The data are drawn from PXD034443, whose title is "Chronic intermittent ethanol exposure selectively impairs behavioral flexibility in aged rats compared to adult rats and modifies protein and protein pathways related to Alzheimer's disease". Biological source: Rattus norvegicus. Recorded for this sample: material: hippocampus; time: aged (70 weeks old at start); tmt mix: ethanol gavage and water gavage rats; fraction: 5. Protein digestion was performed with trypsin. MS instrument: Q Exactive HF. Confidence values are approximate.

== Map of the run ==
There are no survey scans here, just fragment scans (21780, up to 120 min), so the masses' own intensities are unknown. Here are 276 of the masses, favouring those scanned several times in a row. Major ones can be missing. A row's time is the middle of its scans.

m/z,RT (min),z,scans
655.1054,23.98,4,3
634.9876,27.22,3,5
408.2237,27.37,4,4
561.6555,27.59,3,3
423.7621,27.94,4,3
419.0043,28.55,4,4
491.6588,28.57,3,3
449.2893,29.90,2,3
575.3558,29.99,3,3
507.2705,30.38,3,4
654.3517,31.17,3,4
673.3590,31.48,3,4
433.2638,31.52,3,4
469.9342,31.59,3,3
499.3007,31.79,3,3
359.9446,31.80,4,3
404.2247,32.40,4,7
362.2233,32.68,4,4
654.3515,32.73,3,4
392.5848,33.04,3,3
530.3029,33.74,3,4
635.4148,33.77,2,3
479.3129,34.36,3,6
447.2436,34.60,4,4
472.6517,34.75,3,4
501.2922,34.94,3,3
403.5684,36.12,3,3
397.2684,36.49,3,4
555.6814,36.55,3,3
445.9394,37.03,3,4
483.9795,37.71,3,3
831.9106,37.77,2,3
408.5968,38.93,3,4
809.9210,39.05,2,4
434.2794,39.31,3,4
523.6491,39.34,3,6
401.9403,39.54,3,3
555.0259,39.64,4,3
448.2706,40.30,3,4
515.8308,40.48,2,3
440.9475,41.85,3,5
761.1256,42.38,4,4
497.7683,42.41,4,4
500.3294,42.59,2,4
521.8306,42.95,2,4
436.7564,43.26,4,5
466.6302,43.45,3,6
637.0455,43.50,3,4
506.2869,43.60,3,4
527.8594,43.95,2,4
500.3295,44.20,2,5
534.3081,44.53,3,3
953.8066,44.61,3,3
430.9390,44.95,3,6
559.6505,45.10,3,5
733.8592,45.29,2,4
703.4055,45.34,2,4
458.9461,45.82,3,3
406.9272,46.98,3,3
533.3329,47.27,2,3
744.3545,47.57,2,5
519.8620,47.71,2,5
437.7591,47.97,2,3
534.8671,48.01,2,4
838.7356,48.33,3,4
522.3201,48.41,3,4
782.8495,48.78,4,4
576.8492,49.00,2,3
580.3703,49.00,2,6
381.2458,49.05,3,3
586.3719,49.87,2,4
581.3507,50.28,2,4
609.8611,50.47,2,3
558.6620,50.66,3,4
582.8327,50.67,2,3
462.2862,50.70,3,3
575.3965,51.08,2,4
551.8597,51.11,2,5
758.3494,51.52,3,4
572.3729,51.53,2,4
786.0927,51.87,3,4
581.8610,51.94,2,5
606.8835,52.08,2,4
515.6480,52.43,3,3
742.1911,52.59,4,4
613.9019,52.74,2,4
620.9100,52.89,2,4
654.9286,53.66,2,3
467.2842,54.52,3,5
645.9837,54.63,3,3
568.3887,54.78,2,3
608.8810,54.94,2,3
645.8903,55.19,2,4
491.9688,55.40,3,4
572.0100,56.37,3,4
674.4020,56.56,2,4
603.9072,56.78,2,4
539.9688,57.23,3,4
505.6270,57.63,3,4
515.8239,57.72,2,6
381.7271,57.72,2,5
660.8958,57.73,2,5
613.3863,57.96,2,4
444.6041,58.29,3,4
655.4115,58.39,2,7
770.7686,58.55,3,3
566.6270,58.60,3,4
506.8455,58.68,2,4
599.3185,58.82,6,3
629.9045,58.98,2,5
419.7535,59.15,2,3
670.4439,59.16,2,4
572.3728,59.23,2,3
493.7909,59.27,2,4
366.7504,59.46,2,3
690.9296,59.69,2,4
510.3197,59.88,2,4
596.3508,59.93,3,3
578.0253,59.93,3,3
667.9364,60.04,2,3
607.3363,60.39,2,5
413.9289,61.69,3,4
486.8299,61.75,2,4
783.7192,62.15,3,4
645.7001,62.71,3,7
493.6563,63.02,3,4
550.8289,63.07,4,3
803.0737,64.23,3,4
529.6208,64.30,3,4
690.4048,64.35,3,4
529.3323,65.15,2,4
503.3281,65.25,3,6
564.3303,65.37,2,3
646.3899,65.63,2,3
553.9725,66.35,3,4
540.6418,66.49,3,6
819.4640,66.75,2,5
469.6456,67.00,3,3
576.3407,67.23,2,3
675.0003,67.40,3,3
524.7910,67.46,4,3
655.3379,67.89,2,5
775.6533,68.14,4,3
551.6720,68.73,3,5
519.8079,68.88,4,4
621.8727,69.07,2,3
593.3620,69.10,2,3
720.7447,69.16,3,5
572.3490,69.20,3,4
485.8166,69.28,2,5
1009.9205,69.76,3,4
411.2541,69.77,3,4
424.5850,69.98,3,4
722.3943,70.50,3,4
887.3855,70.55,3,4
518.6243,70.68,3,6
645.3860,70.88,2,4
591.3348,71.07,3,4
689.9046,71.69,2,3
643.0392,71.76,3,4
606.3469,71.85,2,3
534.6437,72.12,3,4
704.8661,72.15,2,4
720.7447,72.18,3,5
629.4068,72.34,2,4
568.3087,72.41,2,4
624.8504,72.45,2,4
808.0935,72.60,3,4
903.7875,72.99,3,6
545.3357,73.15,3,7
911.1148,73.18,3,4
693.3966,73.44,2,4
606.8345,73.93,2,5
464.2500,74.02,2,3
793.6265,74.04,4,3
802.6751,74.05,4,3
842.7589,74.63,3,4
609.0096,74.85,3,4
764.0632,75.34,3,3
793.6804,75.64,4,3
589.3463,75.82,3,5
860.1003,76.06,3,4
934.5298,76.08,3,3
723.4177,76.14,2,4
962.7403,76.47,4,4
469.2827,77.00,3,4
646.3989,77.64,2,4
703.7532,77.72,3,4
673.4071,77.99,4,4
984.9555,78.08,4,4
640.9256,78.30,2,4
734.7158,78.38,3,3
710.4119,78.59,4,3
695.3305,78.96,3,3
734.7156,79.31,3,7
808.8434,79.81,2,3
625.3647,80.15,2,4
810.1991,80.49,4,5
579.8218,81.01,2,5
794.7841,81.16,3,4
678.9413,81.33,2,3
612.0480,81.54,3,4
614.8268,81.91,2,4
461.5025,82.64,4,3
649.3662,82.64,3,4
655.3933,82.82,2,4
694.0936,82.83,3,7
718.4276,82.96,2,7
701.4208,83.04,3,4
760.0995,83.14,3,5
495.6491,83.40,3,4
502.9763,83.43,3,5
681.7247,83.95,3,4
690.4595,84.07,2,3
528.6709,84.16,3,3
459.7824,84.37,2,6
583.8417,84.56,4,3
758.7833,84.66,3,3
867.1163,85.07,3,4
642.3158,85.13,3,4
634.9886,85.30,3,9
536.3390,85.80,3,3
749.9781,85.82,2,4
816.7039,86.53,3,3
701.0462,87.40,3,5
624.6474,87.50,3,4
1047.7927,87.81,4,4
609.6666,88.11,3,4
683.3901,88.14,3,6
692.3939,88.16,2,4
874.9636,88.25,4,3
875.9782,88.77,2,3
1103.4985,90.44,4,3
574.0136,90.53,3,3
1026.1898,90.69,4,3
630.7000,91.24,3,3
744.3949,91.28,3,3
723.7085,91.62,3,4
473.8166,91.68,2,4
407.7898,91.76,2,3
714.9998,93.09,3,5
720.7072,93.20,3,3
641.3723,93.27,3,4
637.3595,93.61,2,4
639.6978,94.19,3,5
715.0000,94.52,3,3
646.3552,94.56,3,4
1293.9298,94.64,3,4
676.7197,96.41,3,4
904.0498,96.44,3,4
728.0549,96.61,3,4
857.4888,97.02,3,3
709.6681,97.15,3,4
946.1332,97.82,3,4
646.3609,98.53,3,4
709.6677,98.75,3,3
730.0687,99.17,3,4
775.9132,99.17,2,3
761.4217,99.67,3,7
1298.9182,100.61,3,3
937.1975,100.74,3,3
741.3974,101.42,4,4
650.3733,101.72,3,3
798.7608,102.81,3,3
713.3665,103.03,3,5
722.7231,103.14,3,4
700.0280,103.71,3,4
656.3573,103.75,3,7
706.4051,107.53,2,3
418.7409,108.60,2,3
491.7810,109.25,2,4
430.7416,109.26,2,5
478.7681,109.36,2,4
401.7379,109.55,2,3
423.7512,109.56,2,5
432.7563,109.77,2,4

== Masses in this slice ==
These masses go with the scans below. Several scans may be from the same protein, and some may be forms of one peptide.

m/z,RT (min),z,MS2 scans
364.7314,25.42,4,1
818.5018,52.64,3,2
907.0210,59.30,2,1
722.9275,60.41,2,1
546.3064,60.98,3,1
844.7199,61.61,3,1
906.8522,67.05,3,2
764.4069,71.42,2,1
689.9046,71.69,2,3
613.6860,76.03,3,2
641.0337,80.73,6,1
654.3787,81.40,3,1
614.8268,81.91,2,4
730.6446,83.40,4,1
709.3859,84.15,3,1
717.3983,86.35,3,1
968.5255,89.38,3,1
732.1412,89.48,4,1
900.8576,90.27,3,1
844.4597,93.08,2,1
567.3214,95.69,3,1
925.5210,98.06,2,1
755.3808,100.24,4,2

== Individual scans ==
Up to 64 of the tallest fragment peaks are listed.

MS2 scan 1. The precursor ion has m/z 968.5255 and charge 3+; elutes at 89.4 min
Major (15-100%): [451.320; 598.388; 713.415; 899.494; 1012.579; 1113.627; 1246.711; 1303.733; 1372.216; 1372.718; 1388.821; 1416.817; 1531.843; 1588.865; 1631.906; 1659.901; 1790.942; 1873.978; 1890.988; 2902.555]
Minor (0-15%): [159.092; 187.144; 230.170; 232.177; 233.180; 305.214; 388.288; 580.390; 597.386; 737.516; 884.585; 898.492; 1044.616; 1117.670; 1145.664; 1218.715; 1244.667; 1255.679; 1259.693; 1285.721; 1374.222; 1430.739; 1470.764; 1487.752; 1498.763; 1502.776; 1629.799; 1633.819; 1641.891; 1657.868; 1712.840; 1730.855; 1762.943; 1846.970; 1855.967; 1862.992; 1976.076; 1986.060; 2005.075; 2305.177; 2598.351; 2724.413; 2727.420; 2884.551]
Labelled peaks: 1659.901 b10, 899.494 y4, 1531.843 b8, 1372.718 y9, 1873.978 b12-18, 1588.865 b9, 598.388 y2, 713.415 y3, 1790.942 b11, 1303.733 b6, 1416.817 b7, 451.320 y1, 1631.906 a10, 1113.627 y6, 1012.579 y5, 1388.821 a7, 1246.711 b5, 737.516 b1, 1145.664 b4, 1244.667 y7, 1044.616 b3, 1487.752 y10, 884.585 b2, 305.214 whole tag, 1762.943 a11, 159.092 imm(W), 2005.075 b13, 1117.670 a4, 1218.715 a5, 1641.891 b10-18, 1657.868 y12, 1285.721 b6-18
Peptide call: (+304.21)-K(+304.21)FC(+57.02)TTGIDGAMTIWDFK(+304.21) 0.99

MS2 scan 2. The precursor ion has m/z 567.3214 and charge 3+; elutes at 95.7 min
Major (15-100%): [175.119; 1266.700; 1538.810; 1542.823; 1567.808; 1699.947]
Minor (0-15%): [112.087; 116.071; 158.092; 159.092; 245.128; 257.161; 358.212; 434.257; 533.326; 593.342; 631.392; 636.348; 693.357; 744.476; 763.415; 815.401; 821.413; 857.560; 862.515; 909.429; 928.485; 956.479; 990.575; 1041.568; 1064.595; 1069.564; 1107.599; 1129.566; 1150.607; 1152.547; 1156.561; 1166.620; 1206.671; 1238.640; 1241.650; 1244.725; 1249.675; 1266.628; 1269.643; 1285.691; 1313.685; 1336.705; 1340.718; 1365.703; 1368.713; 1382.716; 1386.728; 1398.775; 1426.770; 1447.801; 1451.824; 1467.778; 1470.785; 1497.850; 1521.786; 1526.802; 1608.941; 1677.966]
Labelled peaks: -
Peptide call: no reliable match

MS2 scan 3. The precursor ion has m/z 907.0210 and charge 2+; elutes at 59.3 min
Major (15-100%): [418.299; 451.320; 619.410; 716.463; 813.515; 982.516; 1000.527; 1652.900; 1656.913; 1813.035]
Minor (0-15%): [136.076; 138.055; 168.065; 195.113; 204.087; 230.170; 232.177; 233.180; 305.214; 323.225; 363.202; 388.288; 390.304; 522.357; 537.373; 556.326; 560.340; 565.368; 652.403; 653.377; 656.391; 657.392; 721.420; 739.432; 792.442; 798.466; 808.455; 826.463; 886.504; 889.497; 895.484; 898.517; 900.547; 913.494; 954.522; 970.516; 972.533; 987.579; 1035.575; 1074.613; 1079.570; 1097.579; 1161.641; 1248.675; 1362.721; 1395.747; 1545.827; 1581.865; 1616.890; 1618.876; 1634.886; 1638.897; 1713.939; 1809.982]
Labelled peaks: 813.515 y5, 1813.035 p, 716.463 y4, 1000.527 b7, 418.299 b1, 982.516 b7-18, 619.410 y3, 451.320 y1, 913.494 b6, 565.368 b2, 305.214 whole tag, 900.547 y6, 826.463 b5, 972.533 a7, 895.484 b6-18, 739.432 b4, 390.304 a1, 652.403 b3, 1079.570 b8-18, 1395.747 y11, 1248.675 y10, 721.420 b4-18, 1161.641 y9, 1074.613 y8, 987.579 y7, 1097.579 b8, 522.357 y2, 1362.721 b11, 798.466 a5, 363.202 internal PPPA, 195.113 internal PP, 537.373 a2, 808.455 b5-18
Peptide call: (+304.21)-LFSSSSSPPPAK(+304.21) 0.99

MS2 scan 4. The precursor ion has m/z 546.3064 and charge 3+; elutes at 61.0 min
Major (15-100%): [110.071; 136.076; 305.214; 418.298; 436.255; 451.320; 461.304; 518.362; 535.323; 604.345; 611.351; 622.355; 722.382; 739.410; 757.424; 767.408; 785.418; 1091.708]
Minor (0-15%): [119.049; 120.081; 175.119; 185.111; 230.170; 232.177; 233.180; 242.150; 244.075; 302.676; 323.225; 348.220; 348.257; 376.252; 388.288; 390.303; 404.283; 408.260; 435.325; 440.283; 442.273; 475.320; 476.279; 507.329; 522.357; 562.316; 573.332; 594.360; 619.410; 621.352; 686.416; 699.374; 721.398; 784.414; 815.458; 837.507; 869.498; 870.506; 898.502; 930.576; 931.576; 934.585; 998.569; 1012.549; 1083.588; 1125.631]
Labelled peaks: 622.355 b3, 785.418 b4, 136.076 imm(Y), 611.351 y2, 451.320 y1, 604.345 b3-18, 739.410 y3, 757.424 a4, 767.408 b4-18, 305.214 whole tag, 722.382 y3-17, 535.323 b2, 436.255 b1, 721.398 y3-18, 898.502 b5, 870.506 a5, 408.260 a1, 594.360 a3, 242.150 internal IQ, 507.329 a2
Peptide call: (+304.21)-MVSYIQC(+57.02)K(+304.21) 0.99

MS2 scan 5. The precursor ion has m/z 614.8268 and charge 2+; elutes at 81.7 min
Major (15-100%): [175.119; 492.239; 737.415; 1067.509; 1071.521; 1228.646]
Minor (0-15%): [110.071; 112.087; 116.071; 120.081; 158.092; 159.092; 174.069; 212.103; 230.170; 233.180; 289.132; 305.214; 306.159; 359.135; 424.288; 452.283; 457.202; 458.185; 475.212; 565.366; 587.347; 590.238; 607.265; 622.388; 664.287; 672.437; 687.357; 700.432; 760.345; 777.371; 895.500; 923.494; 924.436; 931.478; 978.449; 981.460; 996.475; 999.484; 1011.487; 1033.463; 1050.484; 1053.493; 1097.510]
Labelled peaks: 1228.646 p, 492.239 y3, 737.415 b4, 175.119 y1, 159.092 imm(W), 923.494 b5, 452.283 b1, 289.132 y2-17, 777.371 y6, 158.092 y1-17, 895.500 a5, 565.366 b2, 120.081 imm(F), 475.212 y3-17, 305.214 whole tag, 664.287 y5, 622.388 b3, 306.159 y2, 424.288 a1, 590.238 y4-17, 760.345 y6-17, 359.135 internal GDW, 112.087 imm(R-17), 607.265 y4
Peptide call: (+304.21)-FLGDWMR 0.99

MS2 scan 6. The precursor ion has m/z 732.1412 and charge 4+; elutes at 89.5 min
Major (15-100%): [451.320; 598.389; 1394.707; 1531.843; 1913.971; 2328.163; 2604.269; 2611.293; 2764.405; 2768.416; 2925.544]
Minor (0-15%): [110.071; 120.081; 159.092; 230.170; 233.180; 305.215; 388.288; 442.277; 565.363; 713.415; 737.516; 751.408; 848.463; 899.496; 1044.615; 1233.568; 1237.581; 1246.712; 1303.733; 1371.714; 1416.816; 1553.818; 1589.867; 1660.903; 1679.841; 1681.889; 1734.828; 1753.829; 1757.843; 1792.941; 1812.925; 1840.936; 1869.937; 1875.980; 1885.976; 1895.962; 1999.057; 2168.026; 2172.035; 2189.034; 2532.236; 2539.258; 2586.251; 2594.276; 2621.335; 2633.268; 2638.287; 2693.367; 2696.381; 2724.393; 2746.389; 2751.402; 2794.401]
Against scan 1, the neutral mass is about 21.98 Da heavier. The peaks in common include scan 1's b3, b5, b6, b7, y1, y2, y3 and y4. Shifted by that mass: scan 1's b8 to 1553.818, b10 to 1681.889, b11 to 1812.925, y12 to 1679.841.
Labelled peaks: 2925.544 p, 598.389 y2, 1913.971 b12, 2328.163 b15, 451.320 y1, 713.415 y3, 899.496 y4, 1895.962 b12-18, 159.092 imm(W), 1812.925 b11, 1303.733 b6, 305.215 whole tag, 1885.976 a12, 2189.034 y16, 120.081 imm(F), 1681.889 b10, 1044.615 b3, 1416.816 b7, 1553.818 b8, 737.516 b1, 1246.712 b5, 1679.841 y12
Peptide call: (+304.21)-K(+304.21)FC(+57.02)TTGIDGAMTIWDFK(+304.21) and a sodium ion in place of a proton (+21.982 Da), position not fixed by the fragments 0.90

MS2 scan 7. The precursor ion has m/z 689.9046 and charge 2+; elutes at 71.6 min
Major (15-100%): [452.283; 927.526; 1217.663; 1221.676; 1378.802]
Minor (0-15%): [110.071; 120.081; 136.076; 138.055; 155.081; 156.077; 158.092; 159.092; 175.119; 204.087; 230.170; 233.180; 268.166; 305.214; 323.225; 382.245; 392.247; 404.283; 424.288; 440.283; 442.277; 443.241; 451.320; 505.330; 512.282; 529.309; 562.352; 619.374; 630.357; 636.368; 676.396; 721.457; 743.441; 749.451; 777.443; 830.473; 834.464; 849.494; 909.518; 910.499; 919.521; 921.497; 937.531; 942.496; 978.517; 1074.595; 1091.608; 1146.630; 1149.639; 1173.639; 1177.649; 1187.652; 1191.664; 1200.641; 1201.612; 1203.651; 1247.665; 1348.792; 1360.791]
Labelled peaks: 1378.802 p, 927.526 y9, 452.283 b1, 424.288 a1, 175.119 y1, 305.214 whole tag, 442.277 y4, 937.531 b6, 749.451 b4, 910.499 y9-17, 636.368 b3, 830.473 y8, 120.081 imm(F), 529.309 y5, 630.357 y6, 919.521 b6-18, 909.518 y9-18, 743.441 y7, 1091.608 b8, 268.166 internal PGL, 512.282 y5-17, 158.092 y1-17, 721.457 a4
Peptide call: (+304.21)-FPSLTSPGLR 0.99

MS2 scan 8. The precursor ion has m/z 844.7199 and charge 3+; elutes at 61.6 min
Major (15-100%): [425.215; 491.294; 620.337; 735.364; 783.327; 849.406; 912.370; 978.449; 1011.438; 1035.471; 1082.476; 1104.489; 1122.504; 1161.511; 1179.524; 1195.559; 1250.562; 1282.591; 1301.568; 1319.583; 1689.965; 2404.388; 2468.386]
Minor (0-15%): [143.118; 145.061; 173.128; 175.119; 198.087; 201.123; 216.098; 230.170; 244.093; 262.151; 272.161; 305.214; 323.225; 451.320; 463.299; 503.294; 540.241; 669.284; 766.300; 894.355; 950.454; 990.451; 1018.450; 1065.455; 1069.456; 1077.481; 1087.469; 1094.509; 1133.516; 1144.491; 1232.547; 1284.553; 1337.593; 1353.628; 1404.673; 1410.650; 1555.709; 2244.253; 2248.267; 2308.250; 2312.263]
Labelled peaks: 1082.476 y9, 1011.438 y8, 912.370 y7, 978.449 b5, 849.406 b4, 783.327 y6, 735.364 b3, 1035.471 b6, 1282.591 y11, 1319.583 b10-18, 425.215 y3, 1195.559 y10, 1161.511 b8-18, 491.294 b1, 620.337 b2, 1122.504 b7, 1179.524 b8, 1104.489 b7-18, 1250.562 b9, 894.355 y7-18, 540.241 y4, 1018.450 b6-17, 175.119 y1, 1337.593 b10, 1410.650 y13, 669.284 y5, 1065.455 y9-17, 262.151 y2, 244.093 internal NE, 201.123 internal SL, 173.128 internal SL-28, 1232.547 b9-18, 1353.628 y12, 1094.509 a7, 305.214 whole tag, 766.300 y6-17, 198.087 internal SGA-18, 272.161 internal ASL, 216.098 internal SGA, 145.061 internal GS, 463.299 a1, 950.454 a5
Peptide call: (+304.21)-WEDNEGSGASLAVENEDYSR 0.99

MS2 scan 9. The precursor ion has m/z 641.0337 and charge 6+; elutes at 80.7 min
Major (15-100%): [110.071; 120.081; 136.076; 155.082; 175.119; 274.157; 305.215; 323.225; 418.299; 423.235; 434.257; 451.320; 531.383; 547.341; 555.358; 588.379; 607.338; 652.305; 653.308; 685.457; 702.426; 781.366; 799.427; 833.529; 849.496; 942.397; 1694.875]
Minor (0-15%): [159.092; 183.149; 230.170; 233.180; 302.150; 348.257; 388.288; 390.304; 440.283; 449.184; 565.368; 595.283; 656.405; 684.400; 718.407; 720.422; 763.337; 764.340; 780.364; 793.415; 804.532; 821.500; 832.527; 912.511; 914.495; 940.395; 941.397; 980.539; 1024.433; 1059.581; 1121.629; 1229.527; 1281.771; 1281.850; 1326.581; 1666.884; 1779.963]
Labelled peaks: -
Peptide call: unknown
Part of the spectrum fits: (+304.21)-IIPGFM(+15.99)C(+57.02)QGGDFTR/3 at m/z 640.32, with 175.119 y1, 423.235 y3, 531.383 b2, 595.283 y5, 652.305 y6, 685.457 b4, 780.364 y7, 832.527 b5, 940.395 y8

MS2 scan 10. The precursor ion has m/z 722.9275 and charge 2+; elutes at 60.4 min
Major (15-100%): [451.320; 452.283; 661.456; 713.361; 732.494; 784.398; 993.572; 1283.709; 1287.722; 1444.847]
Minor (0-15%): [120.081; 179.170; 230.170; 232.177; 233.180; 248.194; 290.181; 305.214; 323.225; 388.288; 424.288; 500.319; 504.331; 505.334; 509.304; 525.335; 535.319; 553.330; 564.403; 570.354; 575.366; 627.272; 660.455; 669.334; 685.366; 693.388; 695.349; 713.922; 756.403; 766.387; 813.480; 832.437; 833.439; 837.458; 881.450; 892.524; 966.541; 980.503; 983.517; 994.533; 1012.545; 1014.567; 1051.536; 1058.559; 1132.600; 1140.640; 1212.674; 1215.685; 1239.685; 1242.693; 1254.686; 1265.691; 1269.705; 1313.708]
Labelled peaks: 1444.847 p, 661.456 y3, 784.398 b4, 713.361 b3, 451.320 y1, 452.283 b1, 732.494 y4, 993.572 y6, 756.403 a4, 305.214 whole tag, 994.533 b6, 553.330 b2, 892.524 y5, 424.288 a1, 685.366 a3, 881.450 b5, 966.541 a6, 564.403 y2, 695.349 b3-18, 713.922 p-18^2, 525.335 a2, 535.319 b2-18, 766.387 b4-18, 120.081 imm(F)
Peptide call: (+304.21)-FTC(+57.02)APLK(+304.21) 0.99

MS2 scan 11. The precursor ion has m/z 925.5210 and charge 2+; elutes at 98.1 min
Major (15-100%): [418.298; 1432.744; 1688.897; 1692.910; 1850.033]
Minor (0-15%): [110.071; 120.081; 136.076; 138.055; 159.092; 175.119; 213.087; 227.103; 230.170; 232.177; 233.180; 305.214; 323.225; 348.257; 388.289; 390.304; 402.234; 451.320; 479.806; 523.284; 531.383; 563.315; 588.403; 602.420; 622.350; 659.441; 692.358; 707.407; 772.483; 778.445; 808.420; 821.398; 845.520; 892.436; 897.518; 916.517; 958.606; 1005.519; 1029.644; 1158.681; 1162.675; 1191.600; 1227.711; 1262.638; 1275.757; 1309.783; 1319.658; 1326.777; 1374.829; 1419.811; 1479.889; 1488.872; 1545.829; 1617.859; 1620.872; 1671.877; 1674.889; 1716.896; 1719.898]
Labelled peaks: 1850.033 p, 1432.744 y13, 418.298 b1, 1319.658 y12, 305.214 whole tag, 390.304 a1, 175.119 y1, 531.383 b2, 1191.600 y10, 659.441 b4, 563.315 y5, 1005.519 y9, 1262.638 y11, 892.436 y8, 845.520 b5, 958.606 b6, 692.358 y6, 588.403 b3, 916.517 p-18^2, 159.092 imm(W), 1029.644 b7, 821.398 y7, 1158.681 b8
Peptide call: (+304.21)-ILGAWLAEETSSLR 0.99

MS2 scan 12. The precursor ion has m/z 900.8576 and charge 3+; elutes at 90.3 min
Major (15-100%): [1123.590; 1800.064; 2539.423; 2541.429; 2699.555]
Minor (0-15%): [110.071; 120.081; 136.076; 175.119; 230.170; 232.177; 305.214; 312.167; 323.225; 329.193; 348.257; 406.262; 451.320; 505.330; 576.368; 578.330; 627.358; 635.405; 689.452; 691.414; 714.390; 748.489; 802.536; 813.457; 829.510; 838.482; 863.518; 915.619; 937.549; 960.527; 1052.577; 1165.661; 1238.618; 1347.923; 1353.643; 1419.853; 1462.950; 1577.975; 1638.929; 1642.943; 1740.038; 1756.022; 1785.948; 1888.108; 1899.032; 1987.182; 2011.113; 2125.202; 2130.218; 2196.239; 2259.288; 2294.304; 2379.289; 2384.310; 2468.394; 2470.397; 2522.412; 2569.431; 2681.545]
Labelled peaks: 1123.590 y11, 1238.618 y12, 1577.975 b9, 689.452 b4, 1353.643 y13, 576.368 b3, 714.390 y8, 329.193 y3, 802.536 b5, 1785.948 y14, 305.214 whole tag, 1888.108 b11, 1899.032 y15, 120.081 imm(F), 1462.950 b8, 960.527 y10, 406.262 b1, 175.119 y1, 505.330 b2, 312.167 y3-17, 2196.239 y18, 813.457 y9, 2259.288 b16, 1987.182 b12, 1347.923 b7, 627.358 y7, 915.619 b6, 2125.202 y17, 136.076 imm(Y)
Peptide call: (+304.21)-TVAILLK(+304.21)DDYFVSGAGLPGR 0.99

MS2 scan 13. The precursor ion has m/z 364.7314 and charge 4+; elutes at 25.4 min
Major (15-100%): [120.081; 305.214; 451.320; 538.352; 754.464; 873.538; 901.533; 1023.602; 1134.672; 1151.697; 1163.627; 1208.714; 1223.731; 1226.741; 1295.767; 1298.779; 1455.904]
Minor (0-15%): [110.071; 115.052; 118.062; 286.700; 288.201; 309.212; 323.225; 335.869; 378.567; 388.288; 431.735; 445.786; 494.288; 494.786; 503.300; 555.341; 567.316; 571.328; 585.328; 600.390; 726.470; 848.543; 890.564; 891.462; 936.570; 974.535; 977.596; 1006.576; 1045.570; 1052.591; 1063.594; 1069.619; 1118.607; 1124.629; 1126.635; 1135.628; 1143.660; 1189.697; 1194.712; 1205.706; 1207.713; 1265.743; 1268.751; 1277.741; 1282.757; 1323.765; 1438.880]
Labelled peaks: 1455.904 p, 754.464 b4-17, 120.081 imm(F), 451.320 y1, 901.533 b5-17, 305.214 whole tag, 538.352 y2, 600.390 b2-17, 503.300 b6^2, 494.786 b6-17^2, 309.212 b2^2, 335.869 b6^3
Peptide call: (+304.21)-RRPGFSK(+304.21) 0.95

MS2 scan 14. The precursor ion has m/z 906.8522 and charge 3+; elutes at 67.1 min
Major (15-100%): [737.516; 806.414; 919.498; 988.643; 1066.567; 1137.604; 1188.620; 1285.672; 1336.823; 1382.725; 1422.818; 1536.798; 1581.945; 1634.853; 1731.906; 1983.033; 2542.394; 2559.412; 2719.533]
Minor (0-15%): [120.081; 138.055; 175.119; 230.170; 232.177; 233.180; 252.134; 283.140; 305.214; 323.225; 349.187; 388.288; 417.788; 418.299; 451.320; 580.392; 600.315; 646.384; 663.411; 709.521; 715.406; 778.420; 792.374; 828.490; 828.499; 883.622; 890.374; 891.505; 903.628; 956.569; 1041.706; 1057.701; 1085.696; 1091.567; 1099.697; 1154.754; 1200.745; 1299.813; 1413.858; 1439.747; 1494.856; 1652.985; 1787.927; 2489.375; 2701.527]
Labelled peaks: 988.643 b4, 737.516 b1, 1536.798 y14, 1285.672 y11, 1382.725 y12, 1188.620 y10, 1336.823 b8, 1439.747 y13, 903.628 a3, 1091.567 y9, 305.214 whole tag, 1057.701 a5, 175.119 y1, 1085.696 b5, 709.521 a1, 349.187 internal PPGP, 417.788 b2^2, 252.134 internal PPG, 1787.927 y17
Peptide call: (+304.21)-K(+304.21)PPGPPPGPPPPQVLQMYGR 0.99

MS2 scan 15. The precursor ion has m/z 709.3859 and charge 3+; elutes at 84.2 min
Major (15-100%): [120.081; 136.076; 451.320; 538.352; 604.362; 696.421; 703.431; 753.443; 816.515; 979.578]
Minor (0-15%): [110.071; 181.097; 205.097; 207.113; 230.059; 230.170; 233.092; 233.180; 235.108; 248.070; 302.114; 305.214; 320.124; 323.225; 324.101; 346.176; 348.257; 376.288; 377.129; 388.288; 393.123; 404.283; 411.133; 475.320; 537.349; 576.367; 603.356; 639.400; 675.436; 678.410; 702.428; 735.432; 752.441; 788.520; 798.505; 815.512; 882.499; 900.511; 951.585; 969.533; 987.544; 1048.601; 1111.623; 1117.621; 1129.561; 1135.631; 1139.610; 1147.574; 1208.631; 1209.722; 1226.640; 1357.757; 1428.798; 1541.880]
Labelled peaks: 703.431 b4, 816.515 b5, 136.076 imm(Y), 753.443 y5, 604.362 b3, 538.352 y2, 979.578 b6, 451.320 y1, 120.081 imm(F), 696.421 y4, 735.432 y5-18, 639.400 y3, 987.544 y7, 404.283 b1, 900.511 y6, 678.410 y4-18, 475.320 b2, 1208.631 b8-18, 675.436 a4, 207.113 internal SF-28, 882.499 y6-18, 969.533 y7-18, 305.214 whole tag, 324.101 internal YC(+57.02), 788.520 a5, 1139.610 b7, 1147.574 y8, 951.585 a6, 393.123 internal YC(+57.02)S-18, 576.367 a3, 205.097 internal FG, 248.070 internal C(+57.02)S, 1129.561 y8-18, 1226.640 b8, 376.288 a1, 798.505 b5-18, 235.108 internal SF, 411.133 internal YC(+57.02)S, 230.059 internal C(+57.02)S-18
Peptide call: (+304.21)-VAEVIYC(+57.02)SFGGTSK(+304.21) 0.99

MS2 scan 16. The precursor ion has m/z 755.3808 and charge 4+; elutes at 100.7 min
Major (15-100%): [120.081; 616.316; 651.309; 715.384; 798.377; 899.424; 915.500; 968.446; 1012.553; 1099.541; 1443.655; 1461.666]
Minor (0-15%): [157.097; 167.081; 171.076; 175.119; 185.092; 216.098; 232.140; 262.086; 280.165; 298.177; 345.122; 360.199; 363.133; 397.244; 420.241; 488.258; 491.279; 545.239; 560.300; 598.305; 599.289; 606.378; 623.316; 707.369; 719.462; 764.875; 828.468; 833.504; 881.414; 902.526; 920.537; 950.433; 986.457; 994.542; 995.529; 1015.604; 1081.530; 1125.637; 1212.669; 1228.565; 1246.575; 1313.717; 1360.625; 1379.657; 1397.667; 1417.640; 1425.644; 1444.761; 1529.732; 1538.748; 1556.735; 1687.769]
Labelled peaks: 1012.553 y9, 1443.655 b10-18, 1461.666 b10, 651.309 b3, 120.081 imm(F), 715.384 y6, 616.316 y5, 968.446 b6-18, 899.424 b5, 798.377 b4, 915.500 y8, 1099.541 b7, 986.457 b6, 1081.530 b7-18, 828.468 y7, 1246.575 b8, 1556.735 b11-18, 881.414 b5-18, 488.258 y4, 995.529 y9-17, 491.279 b2, 1313.717 y12, 185.092 internal PS, 1212.669 y11, 298.177 internal SLP, 420.241 b1, 1397.667 b10-64, 345.122 internal M(+15.99)NT-18, 280.165 internal SLP-18, 1444.761 y13, 360.199 y3, 1125.637 y10, 363.133 internal M(+15.99)NT, 167.081 internal PS-18, 1360.625 b9, 262.086 internal M(+15.99)N, 599.289 y5-17, 994.542 y9-18, 232.140 y2, 157.097 internal PS-28, 216.098 internal NT, 1228.565 b8-18, 397.244 internal PSLV, 175.119 y1, 1687.769 b12-18, 623.316 a3
Peptide call: (+304.21)-DAC(+57.02)FTSLM(+15.99)NTLMTSLPSLVQQQGR 0.99

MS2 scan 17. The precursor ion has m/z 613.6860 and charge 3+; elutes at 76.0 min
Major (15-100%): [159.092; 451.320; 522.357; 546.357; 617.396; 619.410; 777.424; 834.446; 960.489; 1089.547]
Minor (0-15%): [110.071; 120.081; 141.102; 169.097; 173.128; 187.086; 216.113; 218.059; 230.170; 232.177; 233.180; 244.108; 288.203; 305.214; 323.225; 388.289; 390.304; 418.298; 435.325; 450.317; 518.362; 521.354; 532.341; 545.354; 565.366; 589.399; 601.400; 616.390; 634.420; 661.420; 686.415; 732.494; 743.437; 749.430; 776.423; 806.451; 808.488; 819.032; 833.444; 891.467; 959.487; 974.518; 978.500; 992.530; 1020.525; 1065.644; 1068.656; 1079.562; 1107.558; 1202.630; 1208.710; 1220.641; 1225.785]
Labelled peaks: 619.410 y3, 834.446 b5, 617.396 b3, 159.092 imm(W), 451.320 y1, 522.357 y2, 1089.547 b7-18, 546.357 b2, 777.424 b4, 418.298 b1, 1107.558 b7, 1020.525 b6, 992.530 a6, 141.102 internal PA-28, 732.494 y4, 305.214 whole tag, 749.430 a4, 390.304 a1, 216.113 internal GW-28, 169.097 internal PA, 1202.630 b8-18, 244.108 internal GW, 1079.562 a7, 518.362 a2, 589.399 a3, 218.059 internal C(+57.02)G, 601.400 y3-18, 806.451 a5, 1220.641 b8
Peptide call: (+304.21)-LQAC(+57.02)GWSLPAK(+304.21) 0.99

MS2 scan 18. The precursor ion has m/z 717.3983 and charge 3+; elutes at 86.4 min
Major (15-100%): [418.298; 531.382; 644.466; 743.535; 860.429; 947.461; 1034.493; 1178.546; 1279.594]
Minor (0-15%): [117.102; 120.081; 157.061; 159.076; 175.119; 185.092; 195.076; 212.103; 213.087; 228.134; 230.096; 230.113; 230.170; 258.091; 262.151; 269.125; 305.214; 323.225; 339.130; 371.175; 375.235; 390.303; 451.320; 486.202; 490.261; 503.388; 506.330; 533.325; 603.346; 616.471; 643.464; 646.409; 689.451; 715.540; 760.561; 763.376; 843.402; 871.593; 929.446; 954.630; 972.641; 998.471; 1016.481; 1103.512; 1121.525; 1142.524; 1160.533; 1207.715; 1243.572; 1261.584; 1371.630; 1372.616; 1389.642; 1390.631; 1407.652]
Labelled peaks: 644.466 b3, 860.429 y7, 743.535 b4, 531.382 b2, 1178.546 y11, 1279.594 y12, 947.461 y8, 418.298 b1, 1034.493 y9, 375.235 y3, 1121.525 y10, 871.593 b5, 763.376 y6, 490.261 y4, 175.119 y1, 486.202 internal PC(+57.02)LD, 228.134 internal VQ, 616.471 a3, 603.346 y5, 1261.584 y12-18, 212.103 internal QT-18, 1390.631 y13-17, 972.641 b6, 1160.533 y11-18, 1389.642 y13-18, 258.091 internal PC(+57.02), 1407.652 y13, 262.151 y2, 715.540 a4, 390.303 a1, 843.402 y7-17, 159.076 internal TG, 305.214 whole tag, 929.446 y8-18, 954.630 b6-18, 185.092 internal SP, 230.113 internal QT, 503.388 a2, 230.096 internal PC(+57.02)-28, 1016.481 y9-18, 1103.512 y10-18, 371.175 internal PC(+57.02)L
Peptide call: (+304.21)-LLLVQTGSSSPC(+57.02)LDLSR 0.99

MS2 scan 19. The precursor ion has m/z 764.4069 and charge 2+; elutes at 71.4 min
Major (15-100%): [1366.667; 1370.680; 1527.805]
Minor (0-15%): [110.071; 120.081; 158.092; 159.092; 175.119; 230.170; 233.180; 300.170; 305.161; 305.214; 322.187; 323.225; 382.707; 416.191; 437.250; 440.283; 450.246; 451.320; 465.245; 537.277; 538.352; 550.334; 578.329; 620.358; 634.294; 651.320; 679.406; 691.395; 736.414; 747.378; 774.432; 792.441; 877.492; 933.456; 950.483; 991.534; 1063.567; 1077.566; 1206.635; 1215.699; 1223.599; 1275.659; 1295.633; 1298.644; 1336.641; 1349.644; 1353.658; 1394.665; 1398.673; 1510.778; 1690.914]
Labelled peaks: 1527.805 p, 950.483 y7, 465.245 b1, 578.329 b2, 1063.567 y8, 175.119 y1, 877.492 b4, 651.320 y5, 305.214 whole tag, 736.414 a3, 991.534 b5, 120.081 imm(F), 634.294 y5-17, 305.161 y2-17, 550.334 a2, 537.277 y4, 158.092 y1-17, 159.092 imm(W), 437.250 a1, 933.456 y7-17, 382.707 y6^2, 322.187 y2, 747.378 y6-17, 1206.635 b7, 450.246 y3
Peptide call: (+304.21)-C(+57.02)IWLNSQFR 0.99

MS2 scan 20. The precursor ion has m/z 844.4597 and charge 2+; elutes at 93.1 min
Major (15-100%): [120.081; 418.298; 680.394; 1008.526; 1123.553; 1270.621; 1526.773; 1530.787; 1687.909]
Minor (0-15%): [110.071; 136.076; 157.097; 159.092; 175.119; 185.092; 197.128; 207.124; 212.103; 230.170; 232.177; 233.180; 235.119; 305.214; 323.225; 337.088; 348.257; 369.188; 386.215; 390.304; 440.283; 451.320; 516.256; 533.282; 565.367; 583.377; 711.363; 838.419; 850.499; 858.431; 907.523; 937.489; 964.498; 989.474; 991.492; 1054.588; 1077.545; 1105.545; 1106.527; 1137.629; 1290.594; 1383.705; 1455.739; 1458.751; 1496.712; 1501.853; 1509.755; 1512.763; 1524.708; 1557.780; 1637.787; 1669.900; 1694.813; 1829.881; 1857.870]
Labelled peaks: 1008.526 y9, 1687.909 p, 1270.621 y11, 1123.553 y10, 418.298 b1, 680.394 b3, 120.081 imm(F), 305.214 whole tag, 369.188 y3-17, 390.304 a1, 175.119 y1, 386.215 y3, 565.367 b2, 838.419 y7, 850.499 b5, 937.489 y8, 533.282 y4, 991.492 y9-17, 1106.527 y10-17, 157.097 internal VG, 1105.545 y10-18, 212.103 internal PN, 907.523 b6, 516.256 y4-17, 1054.588 b7, 1137.629 b8-18
Peptide call: (+304.21)-IFDAVGFTFPNR 0.99

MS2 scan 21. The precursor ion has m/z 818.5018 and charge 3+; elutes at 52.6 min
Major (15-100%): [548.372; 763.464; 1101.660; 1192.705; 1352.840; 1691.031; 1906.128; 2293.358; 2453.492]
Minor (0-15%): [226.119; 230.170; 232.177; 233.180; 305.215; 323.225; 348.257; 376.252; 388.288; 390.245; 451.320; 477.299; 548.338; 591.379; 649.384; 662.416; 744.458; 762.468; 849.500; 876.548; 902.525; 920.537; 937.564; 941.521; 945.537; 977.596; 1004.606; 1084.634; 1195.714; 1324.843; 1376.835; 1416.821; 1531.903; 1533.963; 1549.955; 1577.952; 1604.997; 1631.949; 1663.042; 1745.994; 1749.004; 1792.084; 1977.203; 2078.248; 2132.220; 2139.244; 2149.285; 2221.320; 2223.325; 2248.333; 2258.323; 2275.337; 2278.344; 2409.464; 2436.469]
Labelled peaks: 2453.492 p, 1352.840 b8, 548.372 y2, 1101.660 y7, 1906.128 b13, 763.464 y4, 1691.031 b11, 1577.952 b10, 1324.843 a8, 649.384 b4, 305.215 whole tag, 376.252 b1, 762.468 b5, 849.500 b6, 662.416 y3, 876.548 y5, 920.537 b7, 1792.084 b12, 548.338 b3, 902.525 b7-18, 451.320 y1, 1533.963 y8, 477.299 b2, 1663.042 a11, 1084.634 y7-17, 1549.955 a10, 744.458 b5-18, 2078.248 y14, 591.379 internal SAK(+304.21), 1604.997 y9, 226.119 internal PQ, 348.257 a1, 1977.203 y13, 1004.606 y6
Peptide call: (+304.21)-ATATISAK(+304.21)PQITNPK(+304.21) 0.99

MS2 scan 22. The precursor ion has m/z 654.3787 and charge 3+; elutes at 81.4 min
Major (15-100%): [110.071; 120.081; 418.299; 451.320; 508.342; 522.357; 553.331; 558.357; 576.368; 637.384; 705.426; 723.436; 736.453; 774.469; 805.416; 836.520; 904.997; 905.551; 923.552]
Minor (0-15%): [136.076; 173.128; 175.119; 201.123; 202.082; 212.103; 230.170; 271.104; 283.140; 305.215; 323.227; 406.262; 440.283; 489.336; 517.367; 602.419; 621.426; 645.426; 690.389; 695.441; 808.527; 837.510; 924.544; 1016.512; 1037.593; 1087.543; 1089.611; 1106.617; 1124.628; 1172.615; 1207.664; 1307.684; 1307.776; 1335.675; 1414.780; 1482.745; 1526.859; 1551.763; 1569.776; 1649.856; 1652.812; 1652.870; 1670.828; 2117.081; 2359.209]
Labelled peaks: 723.436 b4, 637.384 y3, 836.520 b5, 120.081 imm(F), 522.357 y2, 451.320 y1, 576.368 b3, 736.453 y4, 923.552 b6, 705.426 b4-18, 418.299 b1, 558.357 b3-18, 489.336 b2, 305.215 whole tag, 695.441 a4, 202.082 internal SN, 1106.617 b8-18, 1037.593 b7, 1124.628 b8, 173.128 internal LS-28, 808.527 a5, 1207.664 b9-18, 201.123 internal LS
Peptide call: (+304.21)-IASFLSNSTVDAK(+304.21) 0.99

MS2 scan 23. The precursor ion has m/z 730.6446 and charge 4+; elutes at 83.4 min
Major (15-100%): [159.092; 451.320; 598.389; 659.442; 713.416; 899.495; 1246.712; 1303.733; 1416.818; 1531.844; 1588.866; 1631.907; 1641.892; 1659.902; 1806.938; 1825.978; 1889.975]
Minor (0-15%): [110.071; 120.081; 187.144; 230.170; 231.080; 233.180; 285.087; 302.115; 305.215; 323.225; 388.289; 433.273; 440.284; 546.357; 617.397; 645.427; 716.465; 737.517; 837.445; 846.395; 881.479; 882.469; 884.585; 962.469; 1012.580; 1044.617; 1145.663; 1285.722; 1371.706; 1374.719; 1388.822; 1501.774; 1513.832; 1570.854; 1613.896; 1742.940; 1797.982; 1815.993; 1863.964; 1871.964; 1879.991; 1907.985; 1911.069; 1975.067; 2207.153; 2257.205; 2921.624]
Against scan 1, the neutral mass is about 15.99 Da heavier. Recurring here: that scan's b8, b9, b10, y1, y2, y3, y4 and y5. Shifted by that mass: scan 1's b11 to 1806.938.
Labelled peaks: 1659.902 b10, 1588.866 b9, 899.495 y4, 1531.844 b8, 1303.733 b6, 713.416 y3, 598.389 y2, 1416.818 b7, 451.320 y1, 1889.975 b12-18, 1806.938 b11, 1631.907 a10, 159.092 imm(W), 1246.712 b5, 1641.892 b10-18, 1388.822 a7, 1907.985 b12, 1742.940 b11-64, 1145.663 b4, 1285.722 b6-18, 120.081 imm(F), 305.215 whole tag, 1044.617 b3, 882.469 y4-17, 302.115 internal WD, 881.479 y4-18, 737.517 b1, 1570.854 b9-18, 1513.832 b8-18, 1879.991 a12, 884.585 b2, 2207.153 b14, 1371.706 y9-17, 1012.580 y5
Peptide call: (+304.21)-K(+304.21)FC(+57.02)TTGIDGAM(+15.99)TIWDFK(+304.21) 0.99

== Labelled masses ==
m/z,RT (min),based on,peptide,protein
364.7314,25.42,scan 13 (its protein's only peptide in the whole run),(+304.21)-RRPGFSK(+304.21),Fbxo41 (rests on one peptide)
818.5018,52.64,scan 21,(+304.21)-ATATISAK(+304.21)PQITNPK(+304.21),Wbp11
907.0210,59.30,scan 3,(+304.21)-LFSSSSSPPPAK(+304.21),Mapk8ip3
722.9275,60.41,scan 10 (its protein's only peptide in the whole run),(+304.21)-FTC(+57.02)APLK(+304.21),Mtx1 (rests on one peptide)
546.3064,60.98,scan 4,(+304.21)-MVSYIQC(+57.02)K(+304.21),Usp7
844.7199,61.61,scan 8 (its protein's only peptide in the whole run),(+304.21)-WEDNEGSGASLAVENEDYSR,Pja1 (rests on one peptide)
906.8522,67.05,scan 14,(+304.21)-K(+304.21)PPGPPPGPPPPQVLQMYGR,Wbp11
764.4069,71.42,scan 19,(+304.21)-C(+57.02)IWLNSQFR,Usp7
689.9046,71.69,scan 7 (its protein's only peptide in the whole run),(+304.21)-FPSLTSPGLR,Nhsl2 (rests on one peptide)
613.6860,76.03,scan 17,(+304.21)-LQAC(+57.02)GWSLPAK(+304.21),Mapk8ip3
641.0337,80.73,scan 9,no label,-
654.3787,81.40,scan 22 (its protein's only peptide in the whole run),(+304.21)-IASFLSNSTVDAK(+304.21),Cep43 (rests on one peptide)
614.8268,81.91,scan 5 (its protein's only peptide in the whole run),(+304.21)-FLGDWMR,Wfs1 (rests on one peptide)
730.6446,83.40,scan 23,(+304.21)-K(+304.21)FC(+57.02)TTGIDGAM(+15.99)TIWDFK(+304.21),Arpc1a
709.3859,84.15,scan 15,(+304.21)-VAEVIYC(+57.02)SFGGTSK(+304.21),Usp32
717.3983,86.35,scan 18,(+304.21)-LLLVQTGSSSPC(+57.02)LDLSR,Pank4
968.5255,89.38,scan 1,(+304.21)-K(+304.21)FC(+57.02)TTGIDGAMTIWDFK(+304.21),Arpc1a
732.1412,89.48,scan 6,(+304.21)-K(+304.21)FC(+57.02)TTGIDGAMTIWDFK(+304.21) with a sodium ion in place of a proton (+21.982 Da) (unlocalised),Arpc1a
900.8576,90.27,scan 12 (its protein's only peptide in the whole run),(+304.21)-TVAILLK(+304.21)DDYFVSGAGLPGR,Ptprg (rests on one peptide)
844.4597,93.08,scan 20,(+304.21)-IFDAVGFTFPNR,Ncdn
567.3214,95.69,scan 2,no label,-
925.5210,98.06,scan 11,(+304.21)-ILGAWLAEETSSLR,Ncdn
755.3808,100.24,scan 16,(+304.21)-DAC(+57.02)FTSLM(+15.99)NTLMTSLPSLVQQQGR,Ncdn

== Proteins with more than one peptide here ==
- Scans 3 and 17: 2 peptides of C-Jun-amino-terminal kinase-interacting protein 3 (Mapk8ip3, E9PSK7). These scans cover residues 565-576 and 647-657 of its 1322 residues.
- Scans 4 and 19: 2 peptides of Ubiquitin carboxyl-terminal hydrolase 7 (Usp7, Q4VSI4). These scans cover residues 329-336 and 897-905 of its 1103 residues.
- Scans 11, 16 and 20: 3 peptides of Neurochondrin (Ncdn, O35095). These scans cover residues 76-87, 398-411 and 539-562 of its 729 residues.
- Scans 14 and 21: 2 peptides of WW domain-binding protein 11 (Wbp11, Q5PQQ2). These scans cover residues 198-217 and 558-572 of its 641 residues.